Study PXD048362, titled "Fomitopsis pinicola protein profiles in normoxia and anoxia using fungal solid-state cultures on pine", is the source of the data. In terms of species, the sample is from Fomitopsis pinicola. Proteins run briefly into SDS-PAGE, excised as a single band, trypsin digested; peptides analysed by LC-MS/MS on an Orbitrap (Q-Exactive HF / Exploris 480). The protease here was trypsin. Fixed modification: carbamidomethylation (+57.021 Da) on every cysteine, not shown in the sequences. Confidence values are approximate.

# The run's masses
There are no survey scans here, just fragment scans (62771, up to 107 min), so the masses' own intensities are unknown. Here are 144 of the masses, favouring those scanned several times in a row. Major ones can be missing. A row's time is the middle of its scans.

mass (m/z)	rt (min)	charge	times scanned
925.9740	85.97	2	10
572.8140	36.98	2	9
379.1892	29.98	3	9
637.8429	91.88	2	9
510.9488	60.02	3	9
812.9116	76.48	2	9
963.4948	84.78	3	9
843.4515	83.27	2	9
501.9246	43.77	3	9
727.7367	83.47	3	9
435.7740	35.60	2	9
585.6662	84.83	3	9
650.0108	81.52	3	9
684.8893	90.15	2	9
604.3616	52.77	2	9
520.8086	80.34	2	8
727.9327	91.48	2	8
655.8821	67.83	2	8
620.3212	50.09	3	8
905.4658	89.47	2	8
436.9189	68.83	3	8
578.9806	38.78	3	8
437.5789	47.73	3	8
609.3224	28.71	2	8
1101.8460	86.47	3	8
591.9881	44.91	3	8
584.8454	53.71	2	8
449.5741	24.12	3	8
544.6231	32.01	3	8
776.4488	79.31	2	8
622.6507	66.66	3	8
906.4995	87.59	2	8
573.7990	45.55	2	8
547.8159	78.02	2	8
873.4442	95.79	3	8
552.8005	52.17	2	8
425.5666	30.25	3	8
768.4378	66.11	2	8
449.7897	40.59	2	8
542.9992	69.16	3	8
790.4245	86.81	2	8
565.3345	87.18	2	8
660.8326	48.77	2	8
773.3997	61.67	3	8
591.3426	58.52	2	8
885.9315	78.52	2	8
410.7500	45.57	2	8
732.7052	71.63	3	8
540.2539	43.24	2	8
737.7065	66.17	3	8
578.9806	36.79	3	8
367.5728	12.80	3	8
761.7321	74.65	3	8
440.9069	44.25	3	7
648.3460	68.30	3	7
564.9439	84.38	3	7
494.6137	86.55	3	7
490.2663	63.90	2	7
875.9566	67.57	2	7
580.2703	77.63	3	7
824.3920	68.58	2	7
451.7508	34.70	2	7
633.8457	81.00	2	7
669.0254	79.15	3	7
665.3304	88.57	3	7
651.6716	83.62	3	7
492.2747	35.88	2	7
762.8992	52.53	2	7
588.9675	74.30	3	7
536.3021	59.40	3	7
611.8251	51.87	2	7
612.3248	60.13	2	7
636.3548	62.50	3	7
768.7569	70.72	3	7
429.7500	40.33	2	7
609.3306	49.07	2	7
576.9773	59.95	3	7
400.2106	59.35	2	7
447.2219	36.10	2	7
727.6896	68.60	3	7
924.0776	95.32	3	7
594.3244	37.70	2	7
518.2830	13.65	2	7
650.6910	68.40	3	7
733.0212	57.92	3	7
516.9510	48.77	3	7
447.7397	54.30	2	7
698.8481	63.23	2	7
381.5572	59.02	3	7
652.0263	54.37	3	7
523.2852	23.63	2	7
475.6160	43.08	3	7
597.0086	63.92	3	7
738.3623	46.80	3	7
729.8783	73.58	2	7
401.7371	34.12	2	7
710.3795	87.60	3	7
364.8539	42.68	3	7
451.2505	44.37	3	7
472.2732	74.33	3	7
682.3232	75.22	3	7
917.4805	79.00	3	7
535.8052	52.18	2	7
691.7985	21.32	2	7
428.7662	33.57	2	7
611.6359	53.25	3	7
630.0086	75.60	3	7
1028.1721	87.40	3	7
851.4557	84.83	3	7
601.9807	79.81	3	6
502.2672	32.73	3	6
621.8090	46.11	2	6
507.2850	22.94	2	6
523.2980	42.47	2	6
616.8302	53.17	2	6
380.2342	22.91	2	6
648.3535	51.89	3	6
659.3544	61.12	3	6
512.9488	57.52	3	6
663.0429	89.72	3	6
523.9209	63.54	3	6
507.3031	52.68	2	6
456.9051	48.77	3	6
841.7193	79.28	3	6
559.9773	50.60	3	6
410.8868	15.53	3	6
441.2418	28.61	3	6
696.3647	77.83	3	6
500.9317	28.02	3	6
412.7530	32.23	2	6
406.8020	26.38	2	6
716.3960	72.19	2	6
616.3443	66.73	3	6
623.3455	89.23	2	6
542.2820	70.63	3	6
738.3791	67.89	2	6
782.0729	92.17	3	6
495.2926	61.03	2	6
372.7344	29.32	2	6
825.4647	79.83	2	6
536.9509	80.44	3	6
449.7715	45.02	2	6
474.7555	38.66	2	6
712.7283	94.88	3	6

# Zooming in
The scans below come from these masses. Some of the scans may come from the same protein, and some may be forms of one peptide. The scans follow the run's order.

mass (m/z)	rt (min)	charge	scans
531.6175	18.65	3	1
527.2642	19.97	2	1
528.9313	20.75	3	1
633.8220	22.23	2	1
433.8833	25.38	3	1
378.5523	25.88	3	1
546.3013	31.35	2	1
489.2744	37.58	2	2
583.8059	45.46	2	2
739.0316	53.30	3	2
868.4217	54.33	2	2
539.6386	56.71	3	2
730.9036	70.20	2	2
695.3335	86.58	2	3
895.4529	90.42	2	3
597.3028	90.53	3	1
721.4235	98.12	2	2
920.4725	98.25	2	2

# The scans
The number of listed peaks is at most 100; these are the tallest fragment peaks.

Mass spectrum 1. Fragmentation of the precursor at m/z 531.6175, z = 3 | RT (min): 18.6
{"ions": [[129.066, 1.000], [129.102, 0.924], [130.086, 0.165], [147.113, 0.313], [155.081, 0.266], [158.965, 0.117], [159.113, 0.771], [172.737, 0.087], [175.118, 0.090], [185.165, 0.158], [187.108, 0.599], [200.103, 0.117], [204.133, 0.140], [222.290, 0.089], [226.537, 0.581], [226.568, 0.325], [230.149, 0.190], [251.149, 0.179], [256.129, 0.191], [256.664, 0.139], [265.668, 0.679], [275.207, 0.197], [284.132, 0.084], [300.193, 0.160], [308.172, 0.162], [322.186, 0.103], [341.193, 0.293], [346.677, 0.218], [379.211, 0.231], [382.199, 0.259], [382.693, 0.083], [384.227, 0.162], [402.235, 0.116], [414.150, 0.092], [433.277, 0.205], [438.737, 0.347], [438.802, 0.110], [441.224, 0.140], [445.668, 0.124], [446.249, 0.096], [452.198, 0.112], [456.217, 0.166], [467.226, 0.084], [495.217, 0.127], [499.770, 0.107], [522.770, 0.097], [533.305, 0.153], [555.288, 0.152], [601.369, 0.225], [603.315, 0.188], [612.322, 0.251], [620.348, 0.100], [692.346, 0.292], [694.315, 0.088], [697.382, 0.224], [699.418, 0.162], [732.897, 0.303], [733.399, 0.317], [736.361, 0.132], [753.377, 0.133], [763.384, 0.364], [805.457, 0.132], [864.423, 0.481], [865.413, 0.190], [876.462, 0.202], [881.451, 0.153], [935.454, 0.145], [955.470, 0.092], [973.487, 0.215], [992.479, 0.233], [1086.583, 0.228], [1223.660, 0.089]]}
Top candidate: GAAGIHIEDQAPGTKK (secure, 99%)
Protein: Isocitrate lyase (FOMPIDRAFT_1024615, S8E0X9, Fomitopsis schrenkii)
Ion assignments:
147.113: y1
275.207: y2
433.277: y4
265.668: y5^2
601.369: y6
973.487: y9
1086.583: y10
612.322: y11^2
697.382: y13^2
732.897: y14^2
129.066: b2
200.103: b3
620.348: b7
864.423: b9
992.479: b10
129.102: y1-H2O
130.086: y1-NH3
256.664: y5-H2O^2
955.470: y9-H2O
603.315: y11-H2O^2
256.129: internal-PGT
308.172: internal-GIH
379.211: internal-AGIH
384.227: internal-PGTK
495.217: internal-HIED
733.399: y14^2 isotope

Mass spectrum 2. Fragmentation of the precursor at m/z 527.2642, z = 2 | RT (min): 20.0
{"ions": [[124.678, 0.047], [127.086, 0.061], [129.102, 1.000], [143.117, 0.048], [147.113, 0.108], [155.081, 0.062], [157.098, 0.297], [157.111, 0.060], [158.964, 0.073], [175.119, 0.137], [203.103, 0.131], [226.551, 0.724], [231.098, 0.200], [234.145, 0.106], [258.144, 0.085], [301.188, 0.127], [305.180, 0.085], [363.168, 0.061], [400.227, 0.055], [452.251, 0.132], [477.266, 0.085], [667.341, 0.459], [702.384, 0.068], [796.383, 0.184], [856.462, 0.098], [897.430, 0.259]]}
Top candidate: GVTESQFASK (secure, 99%)
Protein: Isocitrate lyase (FOMPIDRAFT_1024615, S8E0X9, Fomitopsis schrenkii)
Ion assignments:
147.113: y1
234.145: y2
305.180: y3
452.251: y4
667.341: y6
796.383: y7
897.430: y8
157.098: b2
258.144: b3
129.102: a2
203.103: internal-TE-CO
231.098: internal-TE
363.168: internal-SQF

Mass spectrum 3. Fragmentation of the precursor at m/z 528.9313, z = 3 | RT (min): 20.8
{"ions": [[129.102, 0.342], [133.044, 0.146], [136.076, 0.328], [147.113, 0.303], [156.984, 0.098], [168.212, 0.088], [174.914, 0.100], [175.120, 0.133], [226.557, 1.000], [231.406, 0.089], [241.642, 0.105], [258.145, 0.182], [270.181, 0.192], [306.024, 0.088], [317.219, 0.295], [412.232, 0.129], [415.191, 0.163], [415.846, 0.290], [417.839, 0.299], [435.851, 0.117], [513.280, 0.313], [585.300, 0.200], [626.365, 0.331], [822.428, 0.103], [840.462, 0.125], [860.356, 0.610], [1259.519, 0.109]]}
Top candidate: EREIGCDVLTHQK (secure, 99%)
Protein: Isocitrate lyase (FOMPIDRAFT_1024615, S8E0X9, Fomitopsis schrenkii)
Ion assignments:
147.113: y1
412.232: y3
513.280: y4
626.365: y5
840.462: y7
415.191: b3
585.300: b5
860.356: b7
129.102: y1-H2O
258.145: y2-NH3
133.044: Imm-C(cam)

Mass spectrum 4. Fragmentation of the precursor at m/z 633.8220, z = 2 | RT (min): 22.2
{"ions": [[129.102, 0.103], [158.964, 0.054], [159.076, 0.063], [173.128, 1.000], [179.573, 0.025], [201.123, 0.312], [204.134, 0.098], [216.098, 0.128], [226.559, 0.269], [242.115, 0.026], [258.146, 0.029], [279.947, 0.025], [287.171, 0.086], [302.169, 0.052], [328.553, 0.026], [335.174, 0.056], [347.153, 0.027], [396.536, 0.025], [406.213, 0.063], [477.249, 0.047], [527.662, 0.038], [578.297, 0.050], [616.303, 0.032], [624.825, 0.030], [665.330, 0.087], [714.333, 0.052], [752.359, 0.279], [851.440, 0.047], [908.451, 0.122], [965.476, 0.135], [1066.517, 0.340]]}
Top candidate: TVTGGVSSTAAMGK (secure, 99%)
Protein: Isocitrate lyase (FOMPIDRAFT_1024615, S8E0X9, Fomitopsis schrenkii)
Ion assignments:
204.134: y2
335.174: y3
406.213: y4
477.249: y5
578.297: y6
665.330: y7
752.359: y8
851.440: y9
908.451: y10
965.476: y11
1066.517: y12
201.123: b2
302.169: b3
129.102: y1-H2O
173.128: a2
624.825: prec-H2O^2
159.076: internal-TG
216.098: internal-TGG
258.146: internal-VTG

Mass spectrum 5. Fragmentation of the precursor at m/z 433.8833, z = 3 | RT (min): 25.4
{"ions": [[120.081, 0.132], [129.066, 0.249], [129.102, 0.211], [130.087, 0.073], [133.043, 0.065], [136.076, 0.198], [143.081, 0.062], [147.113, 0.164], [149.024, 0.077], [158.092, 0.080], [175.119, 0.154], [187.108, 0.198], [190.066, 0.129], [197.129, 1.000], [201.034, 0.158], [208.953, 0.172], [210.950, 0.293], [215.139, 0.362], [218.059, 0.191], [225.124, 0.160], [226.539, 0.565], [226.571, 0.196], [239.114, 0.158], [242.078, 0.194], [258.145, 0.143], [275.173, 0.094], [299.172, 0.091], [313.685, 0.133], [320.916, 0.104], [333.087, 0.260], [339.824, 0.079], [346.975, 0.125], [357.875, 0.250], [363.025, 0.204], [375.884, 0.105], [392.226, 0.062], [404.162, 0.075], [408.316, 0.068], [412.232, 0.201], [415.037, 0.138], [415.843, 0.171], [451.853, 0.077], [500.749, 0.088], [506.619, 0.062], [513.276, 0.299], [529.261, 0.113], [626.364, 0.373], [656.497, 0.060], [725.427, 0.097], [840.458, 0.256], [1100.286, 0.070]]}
Relative to scan 3, the neutral mass is about 285.14 Da lighter. The peaks in common include that scan's y1, y3, y4, y5 and y7.
Top candidate: EIGCDVLTHQK (favoured, 75%); alternatively ELGCDVLTHQK (outside chance, 25%)
The sequence fits with Ile and with Leu.
Protein: Isocitrate lyase (FOMPIDRAFT_1024615, S8E0X9, Fomitopsis schrenkii)
Ion assignments (first sequence):
147.113: y1
275.173: y2
412.232: y3
513.276: y4
626.364: y5
313.685: y5^2
725.427: y6
840.458: y7
500.749: y8^2
529.261: y9^2
129.102: y1-H2O
130.087: y1-NH3
258.145: y2-NH3
225.124: b2-H2O
215.139: a2
333.087: internal-GCD
133.043: Imm-C(cam)

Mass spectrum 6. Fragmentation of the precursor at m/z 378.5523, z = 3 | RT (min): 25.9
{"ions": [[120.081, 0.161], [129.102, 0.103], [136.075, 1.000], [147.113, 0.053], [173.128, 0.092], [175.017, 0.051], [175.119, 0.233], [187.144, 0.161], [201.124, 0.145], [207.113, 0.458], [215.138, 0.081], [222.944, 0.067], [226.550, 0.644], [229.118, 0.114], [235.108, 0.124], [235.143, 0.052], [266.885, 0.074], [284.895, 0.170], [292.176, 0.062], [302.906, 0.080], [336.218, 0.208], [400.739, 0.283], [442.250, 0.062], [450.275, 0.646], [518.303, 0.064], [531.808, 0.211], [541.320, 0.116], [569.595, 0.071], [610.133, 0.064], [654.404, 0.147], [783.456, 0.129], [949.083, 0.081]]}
Top candidate: AYVELVQRR (secure, 99%)
Protein: Isocitrate lyase (FOMPIDRAFT_1024615, S8E0X9, Fomitopsis schrenkii)
Ion assignments:
175.119: y1
336.218: y5^2
400.739: y6^2
450.275: y7^2
531.808: y8^2
235.108: b2
442.250: y3-NH3
541.320: y4-NH3
654.404: y5-NH3
783.456: y6-NH3
207.113: a2
201.124: internal-VE-CO
229.118: internal-VE
136.075: Imm-Y

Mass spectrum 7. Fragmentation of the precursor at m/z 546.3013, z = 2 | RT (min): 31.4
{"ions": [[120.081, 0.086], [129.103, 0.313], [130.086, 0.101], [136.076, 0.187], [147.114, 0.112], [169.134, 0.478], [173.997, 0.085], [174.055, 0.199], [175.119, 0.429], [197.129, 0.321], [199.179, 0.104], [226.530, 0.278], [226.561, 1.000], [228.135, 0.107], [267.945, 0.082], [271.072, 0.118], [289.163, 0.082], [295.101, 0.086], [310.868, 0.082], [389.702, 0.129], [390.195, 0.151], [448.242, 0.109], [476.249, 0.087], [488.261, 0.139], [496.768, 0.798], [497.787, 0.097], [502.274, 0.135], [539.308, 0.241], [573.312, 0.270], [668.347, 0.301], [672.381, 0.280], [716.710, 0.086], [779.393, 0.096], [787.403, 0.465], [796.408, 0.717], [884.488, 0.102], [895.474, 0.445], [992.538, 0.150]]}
Top candidate: VPVQEHINR (secure, 99%)
Protein: Isocitrate lyase (FOMPIDRAFT_1024615, S8E0X9, Fomitopsis schrenkii)
Ion assignments:
175.119: y1
289.163: y2
539.308: y4
668.347: y5
796.408: y6
895.474: y7
448.242: y7^2
992.538: y8
496.768: y8^2
197.129: b2
389.702: y6-H2O^2
390.195: y6-NH3^2
488.261: y8-NH3^2
169.134: a2
228.135: internal-VQ

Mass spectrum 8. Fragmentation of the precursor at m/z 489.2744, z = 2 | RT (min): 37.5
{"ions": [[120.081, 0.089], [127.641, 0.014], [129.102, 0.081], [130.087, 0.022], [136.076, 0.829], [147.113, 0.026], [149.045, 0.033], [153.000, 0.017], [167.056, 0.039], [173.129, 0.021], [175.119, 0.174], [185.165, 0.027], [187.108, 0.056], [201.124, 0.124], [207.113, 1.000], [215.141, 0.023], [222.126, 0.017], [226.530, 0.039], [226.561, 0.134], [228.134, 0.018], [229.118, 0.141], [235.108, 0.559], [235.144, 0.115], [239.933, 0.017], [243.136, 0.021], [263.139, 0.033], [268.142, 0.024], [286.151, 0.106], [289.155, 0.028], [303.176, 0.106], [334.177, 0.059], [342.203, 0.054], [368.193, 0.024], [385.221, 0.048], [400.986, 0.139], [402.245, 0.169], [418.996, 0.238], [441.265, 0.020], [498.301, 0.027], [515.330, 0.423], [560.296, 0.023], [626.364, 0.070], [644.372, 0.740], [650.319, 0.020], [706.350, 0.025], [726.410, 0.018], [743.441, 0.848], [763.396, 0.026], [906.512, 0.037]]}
Top candidate: AYVELVQR (secure, 99%)
Protein: Isocitrate lyase (FOMPIDRAFT_1024615, S8E0X9, Fomitopsis schrenkii)
Ion assignments:
175.119: y1
303.176: y2
402.245: y3
515.330: y4
644.372: y5
743.441: y6
906.512: y7
235.108: b2
334.177: b3
286.151: y2-NH3
385.221: y3-NH3
498.301: y4-NH3
626.364: y5-H2O
726.410: y6-NH3
207.113: a2
201.124: internal-VE-CO
228.134: internal-VQ
229.118: internal-VE
235.144: internal-YV-CO
263.139: internal-YV
342.203: internal-VEL
136.076: Imm-Y

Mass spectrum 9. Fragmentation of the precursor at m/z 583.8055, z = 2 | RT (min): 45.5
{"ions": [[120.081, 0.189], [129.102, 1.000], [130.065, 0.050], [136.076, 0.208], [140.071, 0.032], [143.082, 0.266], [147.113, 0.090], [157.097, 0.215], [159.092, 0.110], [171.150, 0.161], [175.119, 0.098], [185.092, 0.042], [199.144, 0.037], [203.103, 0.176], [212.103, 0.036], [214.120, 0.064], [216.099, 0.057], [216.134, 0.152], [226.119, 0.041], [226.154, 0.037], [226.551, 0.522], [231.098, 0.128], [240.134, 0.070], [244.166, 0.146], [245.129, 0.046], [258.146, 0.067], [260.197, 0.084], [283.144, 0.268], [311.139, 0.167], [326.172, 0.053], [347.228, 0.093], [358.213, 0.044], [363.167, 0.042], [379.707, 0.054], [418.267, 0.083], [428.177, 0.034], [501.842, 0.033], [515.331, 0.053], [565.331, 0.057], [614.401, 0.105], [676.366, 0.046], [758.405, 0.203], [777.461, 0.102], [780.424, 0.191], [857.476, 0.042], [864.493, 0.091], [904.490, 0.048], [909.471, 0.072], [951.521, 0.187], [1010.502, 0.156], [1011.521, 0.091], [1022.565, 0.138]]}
Compared with scan 2, the neutral mass is about 113.08 Da heavier. Shared peaks include that scan's b2 and b3. Shifted by that mass: that scan's y1 to 260.197 (y2 here), y2 to 347.228 (y3 here), y3 to 418.267 (y4 here), y4 to 565.331 (y5 here), y6 to 780.424 (y7 here).
Top candidate: GVTESQFASKL (secure, 99%)
Protein: Isocitrate lyase (FOMPIDRAFT_1024615, S8E0X9, Fomitopsis schrenkii)
Ion assignments:
260.197: y2
347.228: y3
418.267: y4
565.331: y5
780.424: y7
909.471: y8
1010.502: y9
157.097: b2
258.146: b3
676.366: y6-NH3
240.134: b3-H2O
129.102: a2
363.167: internal-SQF
120.081: Imm-F
Likely co-fragmented peptide: AAASSYVQLVR [z=2] - b2 143.082, y1 175.119, b3 214.120, y4 515.331, y5 614.401, y6 777.461, y7 864.493, y8 951.521, y9 1022.565

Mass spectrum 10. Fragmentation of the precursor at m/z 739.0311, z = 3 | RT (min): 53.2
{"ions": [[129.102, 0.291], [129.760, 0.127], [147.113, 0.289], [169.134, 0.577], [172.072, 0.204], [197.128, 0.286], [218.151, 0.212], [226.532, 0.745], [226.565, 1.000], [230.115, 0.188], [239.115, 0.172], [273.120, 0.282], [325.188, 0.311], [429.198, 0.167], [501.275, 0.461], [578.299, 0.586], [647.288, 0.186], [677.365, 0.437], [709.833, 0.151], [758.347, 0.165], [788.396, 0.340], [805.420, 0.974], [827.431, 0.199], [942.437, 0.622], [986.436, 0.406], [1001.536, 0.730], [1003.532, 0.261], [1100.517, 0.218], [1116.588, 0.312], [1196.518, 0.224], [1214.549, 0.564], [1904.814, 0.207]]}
Top candidate: NGTPSHTYGALDPVQVTQMAK (secure, 99%)
Protein: Isocitrate lyase (FOMPIDRAFT_1024615, S8E0X9, Fomitopsis schrenkii)
Ion assignments:
147.113: y1
218.151: y2
578.299: y5
677.365: y6
805.420: y7
1001.536: y9
501.275: y9^2
1116.588: y10
172.072: b2
273.120: b3
986.436: b10
1214.549: b12
129.102: y1-H2O
788.396: y7-NH3
1196.518: b12-H2O
647.288: b13-H2O^2
169.134: internal-PV-CO
197.128: internal-PV
230.115: internal-TQ
239.115: internal-HT
325.188: internal-PVQ

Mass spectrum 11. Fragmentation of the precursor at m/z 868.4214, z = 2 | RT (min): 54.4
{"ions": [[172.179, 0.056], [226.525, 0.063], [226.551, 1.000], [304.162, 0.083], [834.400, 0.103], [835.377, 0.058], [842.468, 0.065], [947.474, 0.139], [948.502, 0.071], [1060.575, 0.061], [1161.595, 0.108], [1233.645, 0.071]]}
Top candidate: TDSEAATLITTNVDER (probable, 90%)
Protein: Isocitrate lyase (FOMPIDRAFT_1024615, S8E0X9, Fomitopsis schrenkii)
Ion assignments:
304.162: y2
834.400: y7
947.474: y8
1060.575: y9
1161.595: y10

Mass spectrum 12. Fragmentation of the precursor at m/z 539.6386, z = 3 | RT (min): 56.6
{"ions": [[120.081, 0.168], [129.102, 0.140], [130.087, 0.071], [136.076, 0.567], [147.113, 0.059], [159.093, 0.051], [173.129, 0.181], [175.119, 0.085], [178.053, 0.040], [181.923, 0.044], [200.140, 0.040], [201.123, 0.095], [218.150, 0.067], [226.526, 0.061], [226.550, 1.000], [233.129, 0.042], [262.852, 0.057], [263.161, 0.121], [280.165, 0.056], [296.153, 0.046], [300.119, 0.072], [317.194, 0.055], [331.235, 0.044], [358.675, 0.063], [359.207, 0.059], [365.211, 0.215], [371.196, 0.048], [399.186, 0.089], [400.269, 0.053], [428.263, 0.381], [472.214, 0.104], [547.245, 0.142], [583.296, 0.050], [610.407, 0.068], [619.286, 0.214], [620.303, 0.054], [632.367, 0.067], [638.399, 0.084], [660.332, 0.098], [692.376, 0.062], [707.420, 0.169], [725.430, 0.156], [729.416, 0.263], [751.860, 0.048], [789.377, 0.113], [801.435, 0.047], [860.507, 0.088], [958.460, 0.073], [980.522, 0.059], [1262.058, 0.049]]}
Top candidate: RGTLPISYPSDVLAK (secure, 99%)
Protein: Isocitrate lyase (FOMPIDRAFT_1024615, S8E0X9, Fomitopsis schrenkii)
Ion assignments:
147.113: y1
218.150: y2
331.235: y3
632.367: y6
729.416: y7
365.211: y7^2
428.263: b4
263.161: b5^2
638.399: b6
725.430: b7
129.102: y1-H2O
130.087: y1-NH3
200.140: y2-H2O
201.123: y2-NH3
707.420: b7-H2O
400.269: a4
610.407: a6
300.119: internal-PSD
399.186: internal-PSDV
136.076: Imm-Y

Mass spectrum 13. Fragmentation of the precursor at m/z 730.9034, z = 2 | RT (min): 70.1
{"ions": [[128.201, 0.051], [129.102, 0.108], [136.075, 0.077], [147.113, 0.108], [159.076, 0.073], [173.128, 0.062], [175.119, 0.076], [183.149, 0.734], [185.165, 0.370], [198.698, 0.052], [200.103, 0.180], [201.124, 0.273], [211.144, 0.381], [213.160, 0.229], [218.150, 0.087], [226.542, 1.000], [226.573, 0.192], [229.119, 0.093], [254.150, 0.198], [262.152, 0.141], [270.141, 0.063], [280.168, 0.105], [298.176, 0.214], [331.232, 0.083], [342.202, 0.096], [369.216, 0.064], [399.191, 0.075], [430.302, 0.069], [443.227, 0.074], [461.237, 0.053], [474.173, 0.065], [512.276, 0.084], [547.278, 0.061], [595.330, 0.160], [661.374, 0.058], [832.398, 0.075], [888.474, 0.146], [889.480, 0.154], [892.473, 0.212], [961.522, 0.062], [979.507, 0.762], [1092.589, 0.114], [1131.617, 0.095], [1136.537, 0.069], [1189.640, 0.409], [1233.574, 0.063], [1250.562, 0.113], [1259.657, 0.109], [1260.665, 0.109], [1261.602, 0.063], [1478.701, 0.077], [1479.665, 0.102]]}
Relative to scan 12, this peptide measures about 156.10 Da lighter. Recurring here: that scan's y1, y2 and y3.
Top candidate: GTLPISYPSDVLAK (secure, 99%)
Protein: Isocitrate lyase (FOMPIDRAFT_1024615, S8E0X9, Fomitopsis schrenkii)
Ion assignments:
147.113: y1
218.150: y2
331.232: y3
430.302: y4
892.473: y8
979.507: y9
1092.589: y10
1189.640: y11
595.330: y11^2
159.076: b2
369.216: b4
129.102: y1-H2O
201.124: y2-NH3
254.150: b3-H2O
298.176: internal-PIS
461.237: internal-PISY
136.075: Imm-Y

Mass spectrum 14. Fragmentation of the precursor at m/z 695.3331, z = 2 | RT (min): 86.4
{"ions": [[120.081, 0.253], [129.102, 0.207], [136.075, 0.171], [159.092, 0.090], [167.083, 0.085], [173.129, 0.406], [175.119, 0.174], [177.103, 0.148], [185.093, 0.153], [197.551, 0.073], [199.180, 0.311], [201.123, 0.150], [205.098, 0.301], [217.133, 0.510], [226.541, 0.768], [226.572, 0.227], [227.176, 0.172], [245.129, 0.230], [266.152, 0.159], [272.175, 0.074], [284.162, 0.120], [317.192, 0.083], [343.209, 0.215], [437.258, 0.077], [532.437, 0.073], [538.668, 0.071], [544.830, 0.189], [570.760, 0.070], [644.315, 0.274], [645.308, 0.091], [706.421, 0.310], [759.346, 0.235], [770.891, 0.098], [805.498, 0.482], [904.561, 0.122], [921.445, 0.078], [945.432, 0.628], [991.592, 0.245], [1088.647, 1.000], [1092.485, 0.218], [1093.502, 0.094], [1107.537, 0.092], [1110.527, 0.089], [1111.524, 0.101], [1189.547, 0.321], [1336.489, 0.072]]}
Top candidate: TVPFWDWDAPR (secure, 99%)
Protein: Isocitrate lyase (FOMPIDRAFT_1024615, S8E0X9, Fomitopsis schrenkii)
Ion assignments:
175.119: y1
272.175: y2
343.209: y3
644.315: y5
759.346: y6
945.432: y7
1092.485: y8
1189.547: y9
201.123: b2
173.129: a2
120.081: Imm-F
159.092: Imm-W

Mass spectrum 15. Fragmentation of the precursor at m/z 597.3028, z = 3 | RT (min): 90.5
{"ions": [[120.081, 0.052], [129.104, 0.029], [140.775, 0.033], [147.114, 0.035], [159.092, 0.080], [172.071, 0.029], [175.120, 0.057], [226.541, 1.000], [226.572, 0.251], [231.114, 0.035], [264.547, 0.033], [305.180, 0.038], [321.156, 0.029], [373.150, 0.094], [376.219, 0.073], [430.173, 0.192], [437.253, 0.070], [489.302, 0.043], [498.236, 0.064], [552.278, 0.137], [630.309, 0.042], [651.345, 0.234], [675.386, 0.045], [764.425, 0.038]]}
Top candidate: TGSALEAVEEQWLASAK (probable, 90%)
Protein: Isocitrate lyase (FOMPIDRAFT_1024615, S8E0X9, Fomitopsis schrenkii)
Ion assignments:
147.114: y1
305.180: y3
376.219: y4
489.302: y5
675.386: y6
630.309: b7
129.104: y1-H2O
159.092: Imm-W

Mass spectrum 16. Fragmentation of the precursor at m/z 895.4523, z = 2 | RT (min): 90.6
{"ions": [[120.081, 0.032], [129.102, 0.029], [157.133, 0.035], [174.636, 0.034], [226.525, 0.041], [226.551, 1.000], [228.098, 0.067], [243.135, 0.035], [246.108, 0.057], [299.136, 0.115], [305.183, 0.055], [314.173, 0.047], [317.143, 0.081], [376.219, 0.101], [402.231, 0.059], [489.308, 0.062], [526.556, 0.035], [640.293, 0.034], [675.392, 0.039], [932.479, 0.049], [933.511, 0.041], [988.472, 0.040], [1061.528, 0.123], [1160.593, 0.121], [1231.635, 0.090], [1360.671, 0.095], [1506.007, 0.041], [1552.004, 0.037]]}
Same neutral mass as scan 15, in a different charge state and at about the same time. Recurring here: that scan's y3, y4, y5 and y6.
Top candidate: TGSALEAVEEQWLASAK (secure, 99%)
Protein: Isocitrate lyase (FOMPIDRAFT_1024615, S8E0X9, Fomitopsis schrenkii)
Ion assignments:
305.183: y3
376.219: y4
489.308: y5
675.392: y6
932.479: y8
1061.528: y9
1160.593: y10
1231.635: y11
1360.671: y12
246.108: b3
317.143: b4
129.102: y1-H2O
228.098: b3-H2O
299.136: b4-H2O
243.135: internal-LE
314.173: internal-ALE

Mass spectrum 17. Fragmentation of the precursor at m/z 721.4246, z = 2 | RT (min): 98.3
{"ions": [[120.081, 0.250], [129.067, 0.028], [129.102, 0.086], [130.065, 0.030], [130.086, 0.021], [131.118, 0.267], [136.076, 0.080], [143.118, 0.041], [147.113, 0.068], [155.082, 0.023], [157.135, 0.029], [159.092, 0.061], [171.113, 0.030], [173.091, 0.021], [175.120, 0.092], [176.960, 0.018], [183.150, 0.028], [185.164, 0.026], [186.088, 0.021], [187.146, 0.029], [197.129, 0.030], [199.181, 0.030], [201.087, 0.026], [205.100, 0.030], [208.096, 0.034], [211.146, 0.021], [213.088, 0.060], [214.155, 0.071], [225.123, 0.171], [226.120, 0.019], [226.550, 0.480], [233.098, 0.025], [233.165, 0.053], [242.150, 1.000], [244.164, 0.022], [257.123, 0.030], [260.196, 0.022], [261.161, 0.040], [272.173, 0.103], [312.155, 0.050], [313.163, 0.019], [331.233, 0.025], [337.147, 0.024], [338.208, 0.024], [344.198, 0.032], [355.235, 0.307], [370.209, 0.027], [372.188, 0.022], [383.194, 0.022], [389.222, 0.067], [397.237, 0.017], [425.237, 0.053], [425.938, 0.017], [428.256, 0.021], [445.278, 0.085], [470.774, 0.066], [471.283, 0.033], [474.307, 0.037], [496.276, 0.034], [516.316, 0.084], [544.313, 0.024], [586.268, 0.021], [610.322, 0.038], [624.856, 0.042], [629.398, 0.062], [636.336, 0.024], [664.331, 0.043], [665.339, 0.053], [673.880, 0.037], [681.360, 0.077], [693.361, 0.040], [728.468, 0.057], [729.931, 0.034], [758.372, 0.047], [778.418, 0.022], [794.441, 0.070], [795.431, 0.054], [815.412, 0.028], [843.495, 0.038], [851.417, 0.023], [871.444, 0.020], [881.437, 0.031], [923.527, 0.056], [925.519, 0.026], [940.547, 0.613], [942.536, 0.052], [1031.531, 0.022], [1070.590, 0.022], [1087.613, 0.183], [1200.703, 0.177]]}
Top candidate: LQLFPDVLANALK (secure, 99%)
Protein: Isocitrate lyase (FOMPIDRAFT_1024615, S8E0X9, Fomitopsis schrenkii)
Ion assignments:
147.113: y1
260.196: y2
331.233: y3
445.278: y4
516.316: y5
629.398: y6
728.468: y7
843.495: y8
940.547: y9
470.774: y9^2
1087.613: y10
544.313: y10^2
1200.703: y11
242.150: b2
355.235: b3
129.102: y1-H2O
130.086: y1-NH3
428.256: y4-NH3
923.527: y9-NH3
1070.590: y10-NH3
225.123: b2-NH3
338.208: b3-NH3
795.431: b7-H2O
214.155: a2
186.088: internal-AN
213.088: internal-PD
233.165: internal-LF-CO
257.123: internal-ANA
261.161: internal-LF
312.155: internal-PDV
370.209: internal-LANA
389.222: internal-QLF
425.237: internal-PDVL
496.276: internal-PDVLA
610.322: internal-PDVLAN
120.081: Imm-F

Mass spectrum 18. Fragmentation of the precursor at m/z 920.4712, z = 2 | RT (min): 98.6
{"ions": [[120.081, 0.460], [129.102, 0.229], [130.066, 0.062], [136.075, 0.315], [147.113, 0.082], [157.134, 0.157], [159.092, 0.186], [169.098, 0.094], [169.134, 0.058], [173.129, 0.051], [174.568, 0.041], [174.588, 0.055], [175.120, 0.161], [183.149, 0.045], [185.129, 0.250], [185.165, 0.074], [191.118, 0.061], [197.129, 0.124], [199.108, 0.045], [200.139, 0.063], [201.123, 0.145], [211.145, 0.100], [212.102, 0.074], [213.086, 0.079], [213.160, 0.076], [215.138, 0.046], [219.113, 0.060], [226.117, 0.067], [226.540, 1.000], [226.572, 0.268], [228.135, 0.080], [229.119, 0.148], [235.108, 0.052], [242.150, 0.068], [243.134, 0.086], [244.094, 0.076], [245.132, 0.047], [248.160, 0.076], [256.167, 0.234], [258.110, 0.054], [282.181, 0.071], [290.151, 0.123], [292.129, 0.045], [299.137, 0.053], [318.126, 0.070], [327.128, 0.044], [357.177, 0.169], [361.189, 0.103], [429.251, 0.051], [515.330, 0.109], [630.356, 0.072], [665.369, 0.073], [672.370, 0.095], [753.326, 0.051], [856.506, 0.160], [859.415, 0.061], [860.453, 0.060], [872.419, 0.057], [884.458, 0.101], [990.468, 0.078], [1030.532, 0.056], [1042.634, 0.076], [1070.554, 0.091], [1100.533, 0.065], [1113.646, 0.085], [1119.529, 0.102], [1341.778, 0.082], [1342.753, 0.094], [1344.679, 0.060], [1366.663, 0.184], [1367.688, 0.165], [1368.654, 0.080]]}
Top candidate: AIAFAPYADLLWMETK (probable, 90%)
Protein: Isocitrate lyase (FOMPIDRAFT_1024615, S8E0X9, Fomitopsis schrenkii)
Ion assignments:
147.113: y1
248.160: y2
1366.663: y11
185.129: b2
256.167: b3
129.102: y1-H2O
157.134: a2
290.151: internal-AFA
120.081: Imm-F
136.075: Imm-Y
159.092: Imm-W

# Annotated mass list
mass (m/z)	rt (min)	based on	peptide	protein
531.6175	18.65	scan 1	GAAGIHIEDQAPGTKK	Isocitrate lyase (S8E0X9)
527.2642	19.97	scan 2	GVTESQFASK	Isocitrate lyase (S8E0X9)
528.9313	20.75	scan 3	EREIGCDVLTHQK	Isocitrate lyase (S8E0X9)
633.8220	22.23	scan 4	TVTGGVSSTAAMGK	Isocitrate lyase (S8E0X9)
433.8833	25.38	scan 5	EIGCDVLTHQK (I or L uncertain)	Isocitrate lyase (S8E0X9)
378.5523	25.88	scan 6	AYVELVQRR	Isocitrate lyase (S8E0X9)
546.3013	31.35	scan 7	VPVQEHINR	Isocitrate lyase (S8E0X9)
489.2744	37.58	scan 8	AYVELVQR	Isocitrate lyase (S8E0X9)
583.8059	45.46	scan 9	GVTESQFASKL	Isocitrate lyase (S8E0X9)
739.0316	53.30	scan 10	NGTPSHTYGALDPVQVTQMAK	Isocitrate lyase (S8E0X9)
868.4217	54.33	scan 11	TDSEAATLITTNVDER	Isocitrate lyase (S8E0X9)
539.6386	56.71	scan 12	RGTLPISYPSDVLAK	Isocitrate lyase (S8E0X9)
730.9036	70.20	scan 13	GTLPISYPSDVLAK	Isocitrate lyase (S8E0X9)
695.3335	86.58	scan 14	TVPFWDWDAPR	Isocitrate lyase (S8E0X9)
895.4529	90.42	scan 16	TGSALEAVEEQWLASAK	Isocitrate lyase (S8E0X9)
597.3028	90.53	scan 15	TGSALEAVEEQWLASAK	Isocitrate lyase (S8E0X9)
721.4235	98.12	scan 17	LQLFPDVLANALK	Isocitrate lyase (S8E0X9)
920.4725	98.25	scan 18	AIAFAPYADLLWMETK	Isocitrate lyase (S8E0X9)

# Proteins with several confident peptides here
- Scans 1, 2, 3, 4, 5, 6, 7, 8, 9, 10, 11, 12, 13, 14, 15, 16, 17 and 18: 17 peptides of Isocitrate lyase (FOMPIDRAFT_1024615, S8E0X9, Fomitopsis schrenkii). These scans cover residues 40-54, 66-86, 187-202, 212-220, 241-256, 285-314, 351-361, 380-395, 481-502 and 515-539 of its 539 residues.